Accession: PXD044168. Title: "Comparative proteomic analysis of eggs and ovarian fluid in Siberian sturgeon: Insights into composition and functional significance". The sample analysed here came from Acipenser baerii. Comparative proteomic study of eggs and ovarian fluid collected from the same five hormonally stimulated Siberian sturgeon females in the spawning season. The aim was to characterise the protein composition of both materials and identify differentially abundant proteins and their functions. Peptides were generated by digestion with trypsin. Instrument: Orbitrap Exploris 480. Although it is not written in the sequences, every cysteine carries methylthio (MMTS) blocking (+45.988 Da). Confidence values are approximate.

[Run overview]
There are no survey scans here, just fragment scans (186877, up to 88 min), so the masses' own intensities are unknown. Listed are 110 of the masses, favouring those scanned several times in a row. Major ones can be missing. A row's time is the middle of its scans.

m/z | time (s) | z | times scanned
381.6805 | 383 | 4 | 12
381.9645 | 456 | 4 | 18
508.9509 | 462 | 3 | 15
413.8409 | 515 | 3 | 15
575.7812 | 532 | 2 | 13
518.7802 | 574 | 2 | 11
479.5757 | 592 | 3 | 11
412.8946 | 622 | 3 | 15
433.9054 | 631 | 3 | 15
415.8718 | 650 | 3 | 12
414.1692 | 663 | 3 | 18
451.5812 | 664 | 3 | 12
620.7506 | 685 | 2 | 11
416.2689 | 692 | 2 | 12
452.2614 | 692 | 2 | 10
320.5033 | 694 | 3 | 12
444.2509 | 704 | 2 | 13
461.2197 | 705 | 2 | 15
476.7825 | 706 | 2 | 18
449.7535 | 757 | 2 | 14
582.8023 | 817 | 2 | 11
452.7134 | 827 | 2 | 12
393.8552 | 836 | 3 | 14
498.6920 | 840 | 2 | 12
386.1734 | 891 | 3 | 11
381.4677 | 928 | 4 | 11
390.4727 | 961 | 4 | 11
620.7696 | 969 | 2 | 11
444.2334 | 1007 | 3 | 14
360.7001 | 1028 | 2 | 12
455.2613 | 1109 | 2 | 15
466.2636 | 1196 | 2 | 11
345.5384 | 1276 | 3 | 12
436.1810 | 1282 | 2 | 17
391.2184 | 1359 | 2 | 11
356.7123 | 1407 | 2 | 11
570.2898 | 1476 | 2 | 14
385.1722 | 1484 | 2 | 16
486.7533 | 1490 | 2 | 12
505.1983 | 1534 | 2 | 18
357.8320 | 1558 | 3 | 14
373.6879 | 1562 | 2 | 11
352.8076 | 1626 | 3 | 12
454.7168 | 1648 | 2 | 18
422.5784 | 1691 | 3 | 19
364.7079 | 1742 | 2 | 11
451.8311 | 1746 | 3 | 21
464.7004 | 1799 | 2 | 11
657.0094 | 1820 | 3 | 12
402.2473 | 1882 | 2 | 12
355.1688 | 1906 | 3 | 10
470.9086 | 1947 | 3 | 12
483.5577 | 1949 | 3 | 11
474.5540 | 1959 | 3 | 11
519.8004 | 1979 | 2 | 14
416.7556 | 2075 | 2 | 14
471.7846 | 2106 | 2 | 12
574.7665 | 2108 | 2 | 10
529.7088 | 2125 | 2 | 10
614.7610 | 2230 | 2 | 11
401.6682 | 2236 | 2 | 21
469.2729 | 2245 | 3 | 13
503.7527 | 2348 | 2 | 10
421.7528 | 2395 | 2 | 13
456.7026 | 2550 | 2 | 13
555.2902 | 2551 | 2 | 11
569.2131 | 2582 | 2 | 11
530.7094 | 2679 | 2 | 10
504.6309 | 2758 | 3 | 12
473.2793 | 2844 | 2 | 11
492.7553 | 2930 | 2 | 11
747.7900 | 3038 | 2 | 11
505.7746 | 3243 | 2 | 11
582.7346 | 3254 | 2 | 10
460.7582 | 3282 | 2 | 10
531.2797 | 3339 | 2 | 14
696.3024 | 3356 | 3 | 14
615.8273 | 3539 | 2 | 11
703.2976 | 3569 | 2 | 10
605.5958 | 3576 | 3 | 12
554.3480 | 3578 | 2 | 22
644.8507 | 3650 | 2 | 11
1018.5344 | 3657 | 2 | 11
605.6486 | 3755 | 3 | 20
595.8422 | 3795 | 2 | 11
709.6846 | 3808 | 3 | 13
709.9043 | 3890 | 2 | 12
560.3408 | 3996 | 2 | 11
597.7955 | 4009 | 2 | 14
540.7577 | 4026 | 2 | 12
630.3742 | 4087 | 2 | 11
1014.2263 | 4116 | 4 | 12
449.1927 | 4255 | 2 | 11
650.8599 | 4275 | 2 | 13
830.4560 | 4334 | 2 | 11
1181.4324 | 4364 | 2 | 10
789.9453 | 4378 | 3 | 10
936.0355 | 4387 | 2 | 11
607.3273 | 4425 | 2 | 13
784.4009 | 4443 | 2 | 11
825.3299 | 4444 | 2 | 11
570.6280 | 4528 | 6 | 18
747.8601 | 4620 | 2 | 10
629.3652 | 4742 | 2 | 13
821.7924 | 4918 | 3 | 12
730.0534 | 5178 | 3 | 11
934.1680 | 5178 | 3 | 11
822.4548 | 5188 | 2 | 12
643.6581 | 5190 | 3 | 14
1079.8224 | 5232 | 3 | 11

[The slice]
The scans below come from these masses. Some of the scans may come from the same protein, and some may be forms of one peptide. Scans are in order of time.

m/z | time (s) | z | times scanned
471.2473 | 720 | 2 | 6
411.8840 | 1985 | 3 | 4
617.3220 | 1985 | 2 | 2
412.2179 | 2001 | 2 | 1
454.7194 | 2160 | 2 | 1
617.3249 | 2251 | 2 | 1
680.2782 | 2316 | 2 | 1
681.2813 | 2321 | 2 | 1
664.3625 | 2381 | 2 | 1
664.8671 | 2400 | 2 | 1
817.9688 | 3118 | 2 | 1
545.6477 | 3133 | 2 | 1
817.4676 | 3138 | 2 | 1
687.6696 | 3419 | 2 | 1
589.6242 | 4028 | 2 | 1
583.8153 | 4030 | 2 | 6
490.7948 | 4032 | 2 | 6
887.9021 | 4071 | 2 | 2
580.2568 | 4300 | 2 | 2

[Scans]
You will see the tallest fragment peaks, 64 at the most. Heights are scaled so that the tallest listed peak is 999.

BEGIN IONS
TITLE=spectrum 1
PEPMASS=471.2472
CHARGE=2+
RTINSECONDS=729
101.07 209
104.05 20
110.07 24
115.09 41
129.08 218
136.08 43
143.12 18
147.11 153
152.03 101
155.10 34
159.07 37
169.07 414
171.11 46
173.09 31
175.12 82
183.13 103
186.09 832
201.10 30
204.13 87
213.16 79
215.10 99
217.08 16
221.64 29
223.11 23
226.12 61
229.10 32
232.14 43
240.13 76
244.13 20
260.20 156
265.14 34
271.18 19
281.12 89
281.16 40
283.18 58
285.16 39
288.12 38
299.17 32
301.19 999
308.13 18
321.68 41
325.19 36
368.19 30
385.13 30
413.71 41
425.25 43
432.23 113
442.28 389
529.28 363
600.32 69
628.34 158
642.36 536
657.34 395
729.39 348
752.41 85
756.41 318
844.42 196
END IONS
Matches:
- GQVGAPMPGK - 99%
From: Pyruvate carboxylase (Pc, A0AAD8CRJ9, Acipenser oxyrinchus)
Fragment annotation: {"y2": 204.13, "y3": 301.19, "y4": 432.23, "y5": 529.28, "y5^2": 265.14, "y6": 600.32, "y7": 657.34, "y8": 756.41, "b2": 186.09, "b3": 285.16, "y3-18": 283.18, "int. GAP": 226.12, "int. PM": 229.10, "int. VGAP": 325.19, "imm Q": 101.07, "imm M": 104.05}

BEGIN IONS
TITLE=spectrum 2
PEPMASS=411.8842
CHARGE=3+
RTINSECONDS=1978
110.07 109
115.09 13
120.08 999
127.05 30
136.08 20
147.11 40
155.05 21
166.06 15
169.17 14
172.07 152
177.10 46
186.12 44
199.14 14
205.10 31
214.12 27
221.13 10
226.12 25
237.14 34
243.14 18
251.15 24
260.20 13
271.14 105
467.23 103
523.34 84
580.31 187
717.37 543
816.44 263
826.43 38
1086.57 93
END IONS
Matches:
- FGNVVHLYER - 99%
From: Pyruvate carboxylase (Pc, A0AAD8CRJ9, Acipenser oxyrinchus)
Fragment annotation: {"y3": 467.23, "y4": 580.31, "y5": 717.37, "y6": 816.44, "y9": 1086.57, "b2": 205.10, "a2": 177.10, "int. GN": 172.07, "int. NV-28": 186.12, "int. VV": 199.14, "int. NV": 214.12, "int. VH": 237.14, "int. HL": 251.15, "int. GNV": 271.14, "imm H": 110.07, "imm F": 120.08, "imm Y": 136.08}

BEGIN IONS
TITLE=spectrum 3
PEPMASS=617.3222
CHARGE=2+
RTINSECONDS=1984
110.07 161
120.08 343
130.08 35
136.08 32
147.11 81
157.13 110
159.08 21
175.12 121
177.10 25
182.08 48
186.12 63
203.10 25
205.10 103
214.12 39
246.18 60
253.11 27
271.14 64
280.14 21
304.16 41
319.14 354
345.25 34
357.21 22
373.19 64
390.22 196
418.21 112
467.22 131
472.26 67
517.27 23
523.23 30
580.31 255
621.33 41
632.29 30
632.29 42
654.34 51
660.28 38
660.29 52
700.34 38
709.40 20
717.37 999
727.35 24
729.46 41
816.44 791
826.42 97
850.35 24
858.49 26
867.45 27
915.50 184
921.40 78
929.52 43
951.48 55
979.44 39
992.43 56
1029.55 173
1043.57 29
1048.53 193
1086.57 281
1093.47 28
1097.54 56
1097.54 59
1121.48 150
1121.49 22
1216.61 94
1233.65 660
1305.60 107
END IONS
The same neutral mass as scan 2, at another charge and at about the same time. Shared peaks include scan 2's b2, y3, y4, y5, y6 and y9.
Matches:
- FGNVVHLYER - 99%
From: Pyruvate carboxylase (Pc, A0AAD8CRJ9, Acipenser oxyrinchus)
Fragment annotation: {"y1": 175.12, "y2": 304.16, "y3": 467.22, "y4": 580.31, "y5": 717.37, "y6": 816.44, "y7": 915.50, "y8": 1029.55, "y9": 1086.57, "b2": 205.10, "b3": 319.14, "b4": 418.21, "b6": 654.34, "y5-17": 700.34, "a2": 177.10, "a4": 390.22, "int. NV": 214.12, "int. GNV": 271.14, "imm H": 110.07, "imm F": 120.08, "imm Y": 136.08}
Probably co-isolated: AAHDAGHFNAEIAAVEVK, charge 3, m/z 617.31; its peaks: y1 147.11, y2 246.18, b3 280.14, b7 660.29, y7 729.46, y8 858.49, b9 921.40, b10 992.43, y10 1043.57, b11 1121.48, b13 1305.60

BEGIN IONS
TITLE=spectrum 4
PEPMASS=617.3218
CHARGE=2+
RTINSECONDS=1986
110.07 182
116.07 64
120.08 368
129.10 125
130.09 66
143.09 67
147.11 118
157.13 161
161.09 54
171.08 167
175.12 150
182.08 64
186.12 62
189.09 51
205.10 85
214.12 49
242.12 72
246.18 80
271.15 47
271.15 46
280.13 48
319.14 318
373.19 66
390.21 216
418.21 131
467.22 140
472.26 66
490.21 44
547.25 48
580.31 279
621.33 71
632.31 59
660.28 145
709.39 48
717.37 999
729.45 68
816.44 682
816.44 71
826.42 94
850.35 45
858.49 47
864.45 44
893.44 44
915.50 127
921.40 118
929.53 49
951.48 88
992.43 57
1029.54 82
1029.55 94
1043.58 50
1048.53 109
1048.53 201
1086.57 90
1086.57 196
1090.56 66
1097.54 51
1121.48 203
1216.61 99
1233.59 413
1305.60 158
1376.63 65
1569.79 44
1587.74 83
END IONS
The same precursor as scan 3 and at about the same time. The peaks in common include scan 3's y1, y3, y4, y5, y6, y7, y8 and y9.
Matches:
- FGNVVHLYER - 99%
From: Pyruvate carboxylase (Pc, A0AAD8CRJ9, Acipenser oxyrinchus)
Fragment annotation: {"y1": 175.12, "y3": 467.22, "y4": 580.31, "y5": 717.37, "y6": 816.44, "y7": 915.50, "y8": 1029.55, "y9": 1086.57, "b2": 205.10, "b3": 319.14, "b4": 418.21, "a4": 390.21, "imm H": 110.07, "imm F": 120.08}
Probably co-isolated: AAHDAGHFNAEIAAVEVK, charge 3, m/z 617.31; its peaks: y1 147.11, y2 246.18, b7 660.28, y7 729.45, y8 858.49, b9 921.40, y9 929.53, b10 992.43, b11 1121.48, b13 1305.60, b14 1376.63

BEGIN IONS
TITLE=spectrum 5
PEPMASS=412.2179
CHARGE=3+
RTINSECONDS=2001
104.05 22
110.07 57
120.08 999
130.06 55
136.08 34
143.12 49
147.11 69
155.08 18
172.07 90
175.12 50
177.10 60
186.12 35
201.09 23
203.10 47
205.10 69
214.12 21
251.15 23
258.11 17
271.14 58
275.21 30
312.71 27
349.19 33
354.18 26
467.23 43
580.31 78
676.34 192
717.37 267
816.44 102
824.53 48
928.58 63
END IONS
Matches:
- FGNVVHLYER isolated at M+1 - 99%
From: Pyruvate carboxylase (Pc, A0AAD8CRJ9, Acipenser oxyrinchus)
Fragment annotation: {"y1": 175.12, "y3": 467.23, "y4": 580.31, "y5": 717.37, "y6": 816.44, "b2": 205.10, "a2": 177.10, "int. GN": 172.07, "int. NV-28": 186.12, "int. NV": 214.12, "int. HL": 251.15, "int. GNV": 271.14, "imm H": 110.07, "imm F": 120.08, "imm Y": 136.08}

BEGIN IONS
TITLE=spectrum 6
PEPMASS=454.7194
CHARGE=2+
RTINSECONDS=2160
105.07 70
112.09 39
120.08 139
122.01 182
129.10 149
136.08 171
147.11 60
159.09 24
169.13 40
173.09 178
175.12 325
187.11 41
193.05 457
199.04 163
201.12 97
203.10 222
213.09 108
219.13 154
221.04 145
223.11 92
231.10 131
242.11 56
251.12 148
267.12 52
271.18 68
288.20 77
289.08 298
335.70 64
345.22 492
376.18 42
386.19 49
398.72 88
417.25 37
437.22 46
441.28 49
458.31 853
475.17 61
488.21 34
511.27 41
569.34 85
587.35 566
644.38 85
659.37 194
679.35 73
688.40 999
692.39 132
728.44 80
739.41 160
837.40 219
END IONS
Matches:
- ACTELGIR - 99%
From: Pyruvate carboxylase (Pc, A0AAD8CRJ9, Acipenser oxyrinchus)
Fragment annotation: {"y1": 175.12, "y2": 288.20, "y3": 345.22, "y4": 458.31, "y5": 587.35, "y6": 688.40, "y7": 837.40, "b2": 221.04, "y2-17": 271.18, "y4-17": 441.28, "y5-18": 569.34, "y6-18^2": 335.70, "a2": 193.05, "int. TE-28": 203.10, "int. TE-18": 213.09, "int. TE": 231.10, "imm R-17": 112.09}

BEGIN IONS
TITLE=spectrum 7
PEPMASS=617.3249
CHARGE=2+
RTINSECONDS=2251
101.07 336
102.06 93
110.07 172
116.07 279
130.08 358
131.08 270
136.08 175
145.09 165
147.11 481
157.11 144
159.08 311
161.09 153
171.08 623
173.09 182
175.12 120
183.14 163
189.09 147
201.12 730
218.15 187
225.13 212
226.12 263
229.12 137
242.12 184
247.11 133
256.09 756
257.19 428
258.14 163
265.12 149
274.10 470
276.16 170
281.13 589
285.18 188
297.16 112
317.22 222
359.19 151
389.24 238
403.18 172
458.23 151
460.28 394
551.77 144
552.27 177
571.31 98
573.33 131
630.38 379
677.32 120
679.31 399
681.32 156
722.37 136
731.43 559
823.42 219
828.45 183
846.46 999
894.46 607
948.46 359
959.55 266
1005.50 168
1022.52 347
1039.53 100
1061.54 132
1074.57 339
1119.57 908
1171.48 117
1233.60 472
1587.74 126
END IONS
Matches:
- GTDLDTGIALEK isolated at M+1 - 99%
From: Pyruvate carboxylase (Pc, A0AAD8CRJ9, Acipenser oxyrinchus)
Fragment annotation: {"y1": 147.11, "y2": 276.16, "y3": 389.24, "y4": 460.28, "y6": 630.38, "y7": 731.43, "y8": 846.46, "y9": 959.55, "y10": 1074.57, "b2": 159.08, "b3": 274.10, "y2-18": 258.14, "y8-18": 828.45, "b3-18": 256.09, "a2": 131.08, "imm E": 102.06}

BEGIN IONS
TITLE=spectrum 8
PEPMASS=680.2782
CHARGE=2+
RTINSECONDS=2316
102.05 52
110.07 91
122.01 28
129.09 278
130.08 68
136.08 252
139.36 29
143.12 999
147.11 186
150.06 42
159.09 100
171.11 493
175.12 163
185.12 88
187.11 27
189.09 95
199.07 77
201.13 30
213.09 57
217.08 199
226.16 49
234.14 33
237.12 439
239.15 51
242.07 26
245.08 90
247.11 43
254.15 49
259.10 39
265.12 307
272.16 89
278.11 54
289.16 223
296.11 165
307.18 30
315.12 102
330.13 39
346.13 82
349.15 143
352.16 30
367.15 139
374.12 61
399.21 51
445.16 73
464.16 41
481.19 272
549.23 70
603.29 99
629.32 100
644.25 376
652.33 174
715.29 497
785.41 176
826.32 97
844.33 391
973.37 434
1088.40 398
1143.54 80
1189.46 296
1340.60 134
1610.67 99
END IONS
Matches:
- GLTDEEAYNACK - 99%
From: Lactoylglutathione lyase (EOD39_2511, A0A444U0V2, Acipenser ruthenus)
Fragment annotation: {"y1": 147.11, "y2": 296.11, "y3": 367.15, "y4": 481.19, "y5": 644.25, "y6": 715.29, "y7": 844.33, "y8": 973.37, "y9": 1088.40, "y10": 1189.46, "b3": 272.16, "y4-17": 464.16, "y7-18": 826.32, "b3-18": 254.15, "a2": 143.12, "int. TD-28": 189.09, "int. TD-18": 199.07, "int. TD": 217.08, "int. DE": 245.08, "int. YN": 278.11, "int. EEA": 330.13, "int. TDE": 346.13, "int. DEE": 374.12, "int. DEEA": 445.16, "imm Y": 136.08}

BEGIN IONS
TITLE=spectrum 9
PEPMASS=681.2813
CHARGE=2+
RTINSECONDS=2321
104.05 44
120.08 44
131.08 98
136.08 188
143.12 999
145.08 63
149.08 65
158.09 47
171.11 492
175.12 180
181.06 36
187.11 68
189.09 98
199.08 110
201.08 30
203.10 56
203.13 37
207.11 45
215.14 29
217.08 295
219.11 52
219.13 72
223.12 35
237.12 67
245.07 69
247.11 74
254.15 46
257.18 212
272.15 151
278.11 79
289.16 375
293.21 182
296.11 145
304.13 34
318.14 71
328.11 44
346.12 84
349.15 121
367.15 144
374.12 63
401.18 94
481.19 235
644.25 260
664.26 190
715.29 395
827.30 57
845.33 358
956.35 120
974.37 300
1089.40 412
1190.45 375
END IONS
Matches:
- GLTDEEAYN(+0.98)ACK isolated at M+1 - 70%
- GLTDEEAYNACK isolated at M+2 - 5%
From: Lactoylglutathione lyase (EOD39_2511, A0A444U0V2, Acipenser ruthenus), if the peptide is right
Fragment annotation (best match): {"y2": 296.11, "y3": 367.15, "y7": 845.33, "y8": 974.37, "y9": 1089.40, "y10": 1190.45, "y7-18": 827.30, "y8-18": 956.35, "b3-18": 254.15, "a2": 143.12, "imm Y": 136.08}

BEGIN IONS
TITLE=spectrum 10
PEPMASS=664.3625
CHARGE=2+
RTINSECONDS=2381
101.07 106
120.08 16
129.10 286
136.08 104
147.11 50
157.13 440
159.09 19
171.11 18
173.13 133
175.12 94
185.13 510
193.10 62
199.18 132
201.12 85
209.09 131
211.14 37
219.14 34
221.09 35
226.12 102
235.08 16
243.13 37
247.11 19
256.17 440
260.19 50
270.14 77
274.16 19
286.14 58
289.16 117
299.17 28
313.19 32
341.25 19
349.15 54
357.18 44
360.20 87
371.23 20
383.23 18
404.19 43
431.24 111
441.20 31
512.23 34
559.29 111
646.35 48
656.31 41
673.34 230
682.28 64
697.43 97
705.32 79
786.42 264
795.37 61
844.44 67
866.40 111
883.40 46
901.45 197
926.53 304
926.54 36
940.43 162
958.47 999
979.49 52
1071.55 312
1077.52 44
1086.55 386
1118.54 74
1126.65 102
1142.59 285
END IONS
Matches:
- ALALGDLNQAGQR isolated at M+1 - 99%
From: Pyruvate carboxylase (Pc, A0AAD8CRJ9, Acipenser oxyrinchus)
Fragment annotation: {"y1": 175.12, "y3": 360.20, "y4": 431.24, "y5": 559.29, "y6": 673.34, "y7": 786.42, "y8": 901.45, "y9": 958.47, "y10": 1071.55, "y11": 1142.59, "b2": 185.13, "b3": 256.17, "y6-17": 656.31, "a2": 157.13, "int. LG": 171.11, "int. LGD": 286.14, "int. ALGD": 357.18, "imm Q": 101.07}

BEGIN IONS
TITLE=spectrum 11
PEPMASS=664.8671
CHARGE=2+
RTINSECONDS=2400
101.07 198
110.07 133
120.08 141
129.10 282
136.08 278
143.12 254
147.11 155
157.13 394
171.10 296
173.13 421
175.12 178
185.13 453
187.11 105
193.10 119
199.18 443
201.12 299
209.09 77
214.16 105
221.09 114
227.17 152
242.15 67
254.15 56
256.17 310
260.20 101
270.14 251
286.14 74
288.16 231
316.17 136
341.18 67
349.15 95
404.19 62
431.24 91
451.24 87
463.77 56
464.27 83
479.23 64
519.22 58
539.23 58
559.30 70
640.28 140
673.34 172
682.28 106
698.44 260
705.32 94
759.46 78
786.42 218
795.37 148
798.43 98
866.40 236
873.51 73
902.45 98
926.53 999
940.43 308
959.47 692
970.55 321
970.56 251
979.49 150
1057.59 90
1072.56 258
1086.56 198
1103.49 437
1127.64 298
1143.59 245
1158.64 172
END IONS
Matches:
- ALALGDLNQAGQR isolated at M+2 - 90%
From: Pyruvate carboxylase (Pc, A0AAD8CRJ9, Acipenser oxyrinchus)
Fragment annotation: {"y1": 175.12, "y4": 431.24, "y5": 559.30, "y6": 673.34, "y7": 786.42, "y8^2": 451.24, "b2": 185.13, "b3": 256.17, "a2": 157.13, "imm Q": 101.07}

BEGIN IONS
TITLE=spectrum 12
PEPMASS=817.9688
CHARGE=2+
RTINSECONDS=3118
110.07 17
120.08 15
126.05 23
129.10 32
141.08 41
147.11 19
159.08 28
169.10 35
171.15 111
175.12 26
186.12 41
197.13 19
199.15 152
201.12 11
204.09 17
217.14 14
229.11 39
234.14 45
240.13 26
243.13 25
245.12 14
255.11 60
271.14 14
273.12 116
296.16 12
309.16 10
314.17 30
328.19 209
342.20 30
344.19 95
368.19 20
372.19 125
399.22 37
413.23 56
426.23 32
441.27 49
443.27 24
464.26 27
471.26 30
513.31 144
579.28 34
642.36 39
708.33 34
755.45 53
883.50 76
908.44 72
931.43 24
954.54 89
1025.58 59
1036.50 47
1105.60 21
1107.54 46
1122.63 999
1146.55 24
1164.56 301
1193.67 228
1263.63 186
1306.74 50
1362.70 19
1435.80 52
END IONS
Matches:
- VVEIAPAAQLEPQLR isolated at M+1 - 99%
From: Pyruvate carboxylase (Pc, A0AAD8CRJ9, Acipenser oxyrinchus)
Fragment annotation: {"y1": 175.12, "y4": 513.31, "y5": 642.36, "y6": 755.45, "y7": 883.50, "y8": 954.54, "y9": 1025.58, "y10": 1122.63, "y11": 1193.67, "y12": 1306.74, "y13": 1435.80, "b2": 199.15, "b3": 328.19, "b4": 441.27, "y10-17": 1105.60, "int. APA": 240.13, "int. EI": 243.13, "int. EIA-18": 296.16, "int. EIA": 314.17, "int. VEI": 342.20, "int. PAAQ": 368.19}

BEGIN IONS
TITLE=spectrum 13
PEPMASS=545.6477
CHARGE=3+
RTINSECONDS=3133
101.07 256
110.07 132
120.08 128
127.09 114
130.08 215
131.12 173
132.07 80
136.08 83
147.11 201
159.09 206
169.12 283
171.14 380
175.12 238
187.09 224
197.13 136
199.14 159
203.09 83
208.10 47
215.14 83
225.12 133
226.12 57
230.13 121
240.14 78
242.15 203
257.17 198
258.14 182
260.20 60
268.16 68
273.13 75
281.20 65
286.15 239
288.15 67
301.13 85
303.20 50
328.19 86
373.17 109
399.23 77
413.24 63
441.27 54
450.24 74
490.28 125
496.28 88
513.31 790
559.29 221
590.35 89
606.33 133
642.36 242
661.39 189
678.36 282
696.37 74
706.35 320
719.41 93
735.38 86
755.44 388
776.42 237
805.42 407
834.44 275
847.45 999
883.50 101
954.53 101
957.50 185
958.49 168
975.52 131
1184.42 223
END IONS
Matches:
- VVEIAPAAQLEPQLR isolated at M+1 - 99%
From: Pyruvate carboxylase (Pc, A0AAD8CRJ9, Acipenser oxyrinchus)
Fragment annotation: {"y1": 175.12, "y4": 513.31, "y5": 642.36, "y6": 755.44, "y7": 883.50, "y8": 954.53, "b2": 199.14, "b3": 328.19, "b4": 441.27, "y4-17": 496.28, "imm Q": 101.07}

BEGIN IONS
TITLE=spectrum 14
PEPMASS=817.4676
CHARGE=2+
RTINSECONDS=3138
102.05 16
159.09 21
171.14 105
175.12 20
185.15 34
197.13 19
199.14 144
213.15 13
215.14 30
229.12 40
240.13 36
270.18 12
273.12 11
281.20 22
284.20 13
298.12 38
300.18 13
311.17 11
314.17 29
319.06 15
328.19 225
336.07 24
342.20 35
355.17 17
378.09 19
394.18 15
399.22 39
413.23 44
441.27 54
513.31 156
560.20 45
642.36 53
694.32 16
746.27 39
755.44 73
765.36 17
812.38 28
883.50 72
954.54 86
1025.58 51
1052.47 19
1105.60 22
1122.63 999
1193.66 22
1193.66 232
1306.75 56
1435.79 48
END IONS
Matches:
- VVEIAPAAQLEPQLR - 99%
From: Pyruvate carboxylase (Pc, A0AAD8CRJ9, Acipenser oxyrinchus)
Fragment annotation: {"y1": 175.12, "y4": 513.31, "y5": 642.36, "y6": 755.44, "y7": 883.50, "y8": 954.54, "y9": 1025.58, "y10": 1122.63, "y11": 1193.66, "y12": 1306.75, "y13": 1435.79, "b2": 199.14, "b3": 328.19, "b4": 441.27, "y10-17": 1105.60, "int. VE": 229.12, "int. APA": 240.13, "int. APAA": 311.17, "int. EIA": 314.17, "int. VEI": 342.20}

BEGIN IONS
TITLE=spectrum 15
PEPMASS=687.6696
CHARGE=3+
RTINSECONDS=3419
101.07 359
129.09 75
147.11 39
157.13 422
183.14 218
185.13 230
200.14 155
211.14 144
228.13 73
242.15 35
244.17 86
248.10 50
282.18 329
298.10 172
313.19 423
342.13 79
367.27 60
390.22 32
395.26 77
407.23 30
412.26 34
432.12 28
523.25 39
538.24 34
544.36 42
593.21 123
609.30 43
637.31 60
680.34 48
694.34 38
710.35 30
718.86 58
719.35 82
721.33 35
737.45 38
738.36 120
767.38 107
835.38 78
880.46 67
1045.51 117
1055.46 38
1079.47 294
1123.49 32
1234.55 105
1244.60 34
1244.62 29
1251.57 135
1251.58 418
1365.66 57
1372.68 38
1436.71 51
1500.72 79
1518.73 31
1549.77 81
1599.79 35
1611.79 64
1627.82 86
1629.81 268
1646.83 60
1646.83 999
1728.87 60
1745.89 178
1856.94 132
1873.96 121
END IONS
Matches:
- HRDEVTPEDVLSAAMYPK isolated at M+3 - 90%
From: Pyruvate carboxylase (Pc, A0AAD8CRJ9, Acipenser oxyrinchus)
Fragment annotation: {"y1": 147.11, "y2": 244.17, "y3": 407.23, "y5": 609.30, "y6": 680.34, "y7": 767.38, "y8": 880.46, "b4": 538.24, "b5": 637.31, "b6": 738.36, "b9": 1079.47, "b6-17": 721.33, "a6": 710.35}

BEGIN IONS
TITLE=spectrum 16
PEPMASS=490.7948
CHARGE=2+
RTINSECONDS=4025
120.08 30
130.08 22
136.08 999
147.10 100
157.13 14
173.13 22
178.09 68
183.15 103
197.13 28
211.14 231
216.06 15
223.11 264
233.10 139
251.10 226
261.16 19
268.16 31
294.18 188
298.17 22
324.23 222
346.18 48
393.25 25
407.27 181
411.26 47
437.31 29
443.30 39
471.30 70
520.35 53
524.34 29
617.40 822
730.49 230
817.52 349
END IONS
Matches:
- YSLPIIFK - 99%
From: Pyruvate carboxylase (Pc, A0AAD8CRJ9, Acipenser oxyrinchus)
Fragment annotation: {"y2": 294.18, "y3": 407.27, "y4": 520.35, "y5": 617.40, "y6": 730.49, "y7": 817.52, "b2": 251.10, "b3-18": 346.18, "a2": 223.11, "int. LP-28": 183.15, "int. LP": 211.14, "int. IF": 261.16, "int. SLP": 298.17, "int. LPI": 324.23, "int. SLPI": 411.26, "int. LPII": 437.31, "int. PIIF": 471.30, "imm Y": 136.08}

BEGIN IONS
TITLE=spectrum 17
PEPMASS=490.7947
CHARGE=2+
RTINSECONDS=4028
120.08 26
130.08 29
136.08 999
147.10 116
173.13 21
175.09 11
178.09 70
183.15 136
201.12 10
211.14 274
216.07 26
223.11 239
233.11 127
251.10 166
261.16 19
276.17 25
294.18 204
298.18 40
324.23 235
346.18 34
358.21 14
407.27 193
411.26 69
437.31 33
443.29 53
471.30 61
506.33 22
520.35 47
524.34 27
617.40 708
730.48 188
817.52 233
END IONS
The same precursor as scan 16 and at about the same time. Recurring here: that scan's b2, y2, y3, y4, y5, y6 and y7.
Matches:
- YSLPIIFK - 99%
From: Pyruvate carboxylase (Pc, A0AAD8CRJ9, Acipenser oxyrinchus)
Fragment annotation: {"y2": 294.18, "y3": 407.27, "y4": 520.35, "y5": 617.40, "y6": 730.48, "y7": 817.52, "b2": 251.10, "y2-18": 276.17, "b3-18": 346.18, "a2": 223.11, "int. SL-28": 173.13, "int. LP-28": 183.15, "int. SL": 201.12, "int. LP": 211.14, "int. IF": 261.16, "int. SLP": 298.18, "int. LPI": 324.23, "int. LPII": 437.31, "int. PIIF": 471.30, "imm Y": 136.08}

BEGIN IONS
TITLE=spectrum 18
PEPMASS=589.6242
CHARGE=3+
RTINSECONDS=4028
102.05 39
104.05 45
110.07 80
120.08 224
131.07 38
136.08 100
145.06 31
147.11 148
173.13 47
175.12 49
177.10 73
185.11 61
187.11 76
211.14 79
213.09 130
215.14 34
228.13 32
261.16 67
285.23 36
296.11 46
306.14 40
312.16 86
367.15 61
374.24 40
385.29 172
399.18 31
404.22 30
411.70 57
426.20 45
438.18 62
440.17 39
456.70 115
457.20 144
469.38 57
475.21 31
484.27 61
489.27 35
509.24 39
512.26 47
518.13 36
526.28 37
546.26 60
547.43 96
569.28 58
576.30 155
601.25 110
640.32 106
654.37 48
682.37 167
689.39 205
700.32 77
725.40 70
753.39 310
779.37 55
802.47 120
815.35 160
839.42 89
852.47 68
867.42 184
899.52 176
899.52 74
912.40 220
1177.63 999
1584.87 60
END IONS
Matches:
- GFGHIGIAVPDVYAACK isolated at M+3 - 90%
From: Lactoylglutathione lyase (EOD39_2511, A0A444U0V2, Acipenser ruthenus)
Fragment annotation: {"y2": 296.11, "y3": 367.15, "y4": 438.18, "y5": 601.25, "y6": 700.32, "y7": 815.35, "y8": 912.40, "y8^2": 456.70, "b4": 399.18, "b5": 512.26, "b6": 569.28, "b7": 682.37, "b9": 852.47, "a2": 177.10, "a5": 484.27, "a7": 654.37, "int. YAA": 306.14, "int. VPD": 312.16, "int. PDVYA": 546.26, "imm H": 110.07, "imm F": 120.08, "imm Y": 136.08, "y8^2 M+1": 457.20}

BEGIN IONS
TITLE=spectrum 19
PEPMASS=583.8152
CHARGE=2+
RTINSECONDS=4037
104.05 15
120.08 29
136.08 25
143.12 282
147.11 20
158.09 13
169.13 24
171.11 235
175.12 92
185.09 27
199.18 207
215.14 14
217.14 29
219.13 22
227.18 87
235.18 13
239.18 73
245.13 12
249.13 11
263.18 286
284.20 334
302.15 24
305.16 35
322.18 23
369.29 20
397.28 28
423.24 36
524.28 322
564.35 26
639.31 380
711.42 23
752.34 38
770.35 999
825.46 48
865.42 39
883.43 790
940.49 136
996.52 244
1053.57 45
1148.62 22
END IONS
Matches:
- GLLLMDTTFR - 99%
From: Pyruvate carboxylase (Pc, A0AAD8CRJ9, Acipenser oxyrinchus)
Fragment annotation: {"y1": 175.12, "y3": 423.24, "y4": 524.28, "y5": 639.31, "y6": 770.35, "y7": 883.43, "y8": 996.52, "b2": 171.11, "b3": 284.20, "b4": 397.28, "y1-17": 158.09, "y2-17": 305.16, "y6-18": 752.34, "y7-18": 865.42, "a2": 143.12, "int. LL-28": 199.18, "int. LM-28": 217.14, "int. LL": 227.18, "int. LM": 245.13, "imm M": 104.05, "imm F": 120.08}

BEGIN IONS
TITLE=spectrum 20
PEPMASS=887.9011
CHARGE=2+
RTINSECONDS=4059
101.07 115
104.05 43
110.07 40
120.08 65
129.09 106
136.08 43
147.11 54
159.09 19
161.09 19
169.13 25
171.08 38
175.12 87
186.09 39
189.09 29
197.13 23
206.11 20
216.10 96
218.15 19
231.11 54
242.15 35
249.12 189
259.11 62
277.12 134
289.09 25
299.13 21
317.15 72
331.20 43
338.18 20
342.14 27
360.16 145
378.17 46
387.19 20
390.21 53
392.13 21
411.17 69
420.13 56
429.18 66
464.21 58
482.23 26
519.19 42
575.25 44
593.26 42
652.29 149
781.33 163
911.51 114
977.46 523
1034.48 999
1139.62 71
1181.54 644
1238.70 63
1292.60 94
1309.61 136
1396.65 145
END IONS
Matches:
- EFTSQFGPVECLNTR isolated at M+1 - 99%
From: Pyruvate carboxylase (Pc, A0AAD8CRJ9, Acipenser oxyrinchus)
Fragment annotation: {"y1": 175.12, "y3": 390.21, "y5": 652.29, "y6": 781.33, "y8": 977.46, "y9": 1034.48, "y10": 1181.54, "y11": 1309.61, "y12": 1396.65, "b2": 277.12, "b3": 378.17, "b5": 593.26, "b2-18": 259.11, "b3-18": 360.16, "b5-18": 575.25, "a2": 249.12, "int. TS-28": 161.09, "int. PV-28": 169.13, "int. TS-18": 171.08, "int. TS": 189.09, "int. PV": 197.13, "int. SQ": 216.10, "int. TSQ-18": 299.13, "int. TSQ": 317.15, "int. FTSQ": 464.21, "imm Q": 101.07, "imm F": 120.08}

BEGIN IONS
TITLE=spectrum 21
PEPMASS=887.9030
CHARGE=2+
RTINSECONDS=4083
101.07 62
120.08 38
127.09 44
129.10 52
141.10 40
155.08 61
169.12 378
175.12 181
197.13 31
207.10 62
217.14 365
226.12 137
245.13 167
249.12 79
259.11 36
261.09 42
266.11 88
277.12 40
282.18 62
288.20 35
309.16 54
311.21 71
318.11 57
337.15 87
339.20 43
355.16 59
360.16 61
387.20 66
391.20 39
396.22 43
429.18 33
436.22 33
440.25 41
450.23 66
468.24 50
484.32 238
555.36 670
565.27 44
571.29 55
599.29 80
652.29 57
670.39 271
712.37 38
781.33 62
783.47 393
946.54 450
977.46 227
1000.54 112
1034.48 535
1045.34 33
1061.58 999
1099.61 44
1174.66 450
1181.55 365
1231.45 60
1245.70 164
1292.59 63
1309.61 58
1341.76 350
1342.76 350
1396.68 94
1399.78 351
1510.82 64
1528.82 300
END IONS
Matches:
- EFTSQFGPVECLNTR isolated at M+1 - 99%
From: Pyruvate carboxylase (Pc, A0AAD8CRJ9, Acipenser oxyrinchus)
Fragment annotation: {"y1": 175.12, "y5": 652.29, "y6": 781.33, "y8": 977.46, "y9": 1034.48, "y10": 1181.55, "y11": 1309.61, "b2": 277.12, "y11-17": 1292.59, "b2-18": 259.11, "b3-18": 360.16, "a2": 249.12, "imm Q": 101.07, "imm F": 120.08}

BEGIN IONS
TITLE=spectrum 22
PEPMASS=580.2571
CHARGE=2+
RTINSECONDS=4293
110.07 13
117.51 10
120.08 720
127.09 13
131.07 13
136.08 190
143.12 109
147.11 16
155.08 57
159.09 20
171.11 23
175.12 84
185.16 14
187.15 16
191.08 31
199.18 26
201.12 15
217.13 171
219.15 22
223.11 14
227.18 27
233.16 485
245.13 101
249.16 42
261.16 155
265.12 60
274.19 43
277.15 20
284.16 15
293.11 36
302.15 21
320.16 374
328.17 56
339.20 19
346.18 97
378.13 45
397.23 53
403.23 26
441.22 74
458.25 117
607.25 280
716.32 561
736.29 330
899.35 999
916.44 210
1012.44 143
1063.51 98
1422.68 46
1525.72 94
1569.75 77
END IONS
Matches:
- FLYECPWR - 99%
From: Pyruvate carboxylase (Pc, A0AAD8CRJ9, Acipenser oxyrinchus)
Fragment annotation: {"y1": 175.12, "y3": 458.25, "y4": 607.25, "y5": 736.29, "y6": 899.35, "y7": 1012.44, "b2": 261.16, "y3-17": 441.22, "a2": 233.16, "int. LY-28": 249.16, "int. LY": 277.15, "int. YE": 293.11, "imm F": 120.08, "imm Y": 136.08, "imm W": 159.09}

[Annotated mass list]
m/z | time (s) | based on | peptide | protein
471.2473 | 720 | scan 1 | GQVGAPMPGK | Pyruvate carboxylase (A0AAD8CRJ9)
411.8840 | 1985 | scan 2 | FGNVVHLYER | Pyruvate carboxylase (A0AAD8CRJ9)
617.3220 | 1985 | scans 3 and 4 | FGNVVHLYER | Pyruvate carboxylase (A0AAD8CRJ9)
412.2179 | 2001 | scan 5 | FGNVVHLYER isolated at M+1 | Pyruvate carboxylase (A0AAD8CRJ9)
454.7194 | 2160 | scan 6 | ACTELGIR | Pyruvate carboxylase (A0AAD8CRJ9)
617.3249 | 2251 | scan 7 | GTDLDTGIALEK isolated at M+1 | Pyruvate carboxylase (A0AAD8CRJ9)
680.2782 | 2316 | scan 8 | GLTDEEAYNACK | Lactoylglutathione lyase (A0A444U0V2)
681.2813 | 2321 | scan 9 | GLTDEEAYN(+0.98)ACK isolated at M+1 (uncertain) | Lactoylglutathione lyase (A0A444U0V2), if the peptide is right
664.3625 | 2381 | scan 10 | ALALGDLNQAGQR isolated at M+1 | Pyruvate carboxylase (A0AAD8CRJ9)
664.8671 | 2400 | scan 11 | ALALGDLNQAGQR isolated at M+2 | Pyruvate carboxylase (A0AAD8CRJ9)
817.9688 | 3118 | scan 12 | VVEIAPAAQLEPQLR isolated at M+1 | Pyruvate carboxylase (A0AAD8CRJ9)
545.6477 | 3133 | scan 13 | VVEIAPAAQLEPQLR isolated at M+1 | Pyruvate carboxylase (A0AAD8CRJ9)
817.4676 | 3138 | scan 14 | VVEIAPAAQLEPQLR | Pyruvate carboxylase (A0AAD8CRJ9)
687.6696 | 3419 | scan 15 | HRDEVTPEDVLSAAMYPK isolated at M+3 | Pyruvate carboxylase (A0AAD8CRJ9)
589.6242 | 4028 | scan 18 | GFGHIGIAVPDVYAACK isolated at M+3 | Lactoylglutathione lyase (A0A444U0V2)
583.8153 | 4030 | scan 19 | GLLLMDTTFR | Pyruvate carboxylase (A0AAD8CRJ9)
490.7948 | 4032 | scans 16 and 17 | YSLPIIFK | Pyruvate carboxylase (A0AAD8CRJ9)
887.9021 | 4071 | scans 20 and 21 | EFTSQFGPVECLNTR isolated at M+1 | Pyruvate carboxylase (A0AAD8CRJ9)
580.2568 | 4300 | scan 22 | FLYECPWR | Pyruvate carboxylase (A0AAD8CRJ9)

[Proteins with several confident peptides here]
- Scans 1, 2, 3, 4, 5, 6, 7, 10, 11, 12, 13, 14, 15, 16, 17, 19, 20, 21 and 22: 11 peptides of Pyruvate carboxylase (Pc, A0AAD8CRJ9, Acipenser oxyrinchus). These scans cover residues 56-63, 188-195, 255-264, 275-289, 563-572, 619-626, 820-831, 999-1016, 1023-1037, 1063-1075 and 1111-1120 of its 1179 residues.
- Scans 8 and 18: 2 peptides of Lactoylglutathione lyase (EOD39_2511, A0A444U0V2, Acipenser ruthenus). These scans cover residues 9-20 and 123-139 of its 184 residues. Scan 9 may belong here too.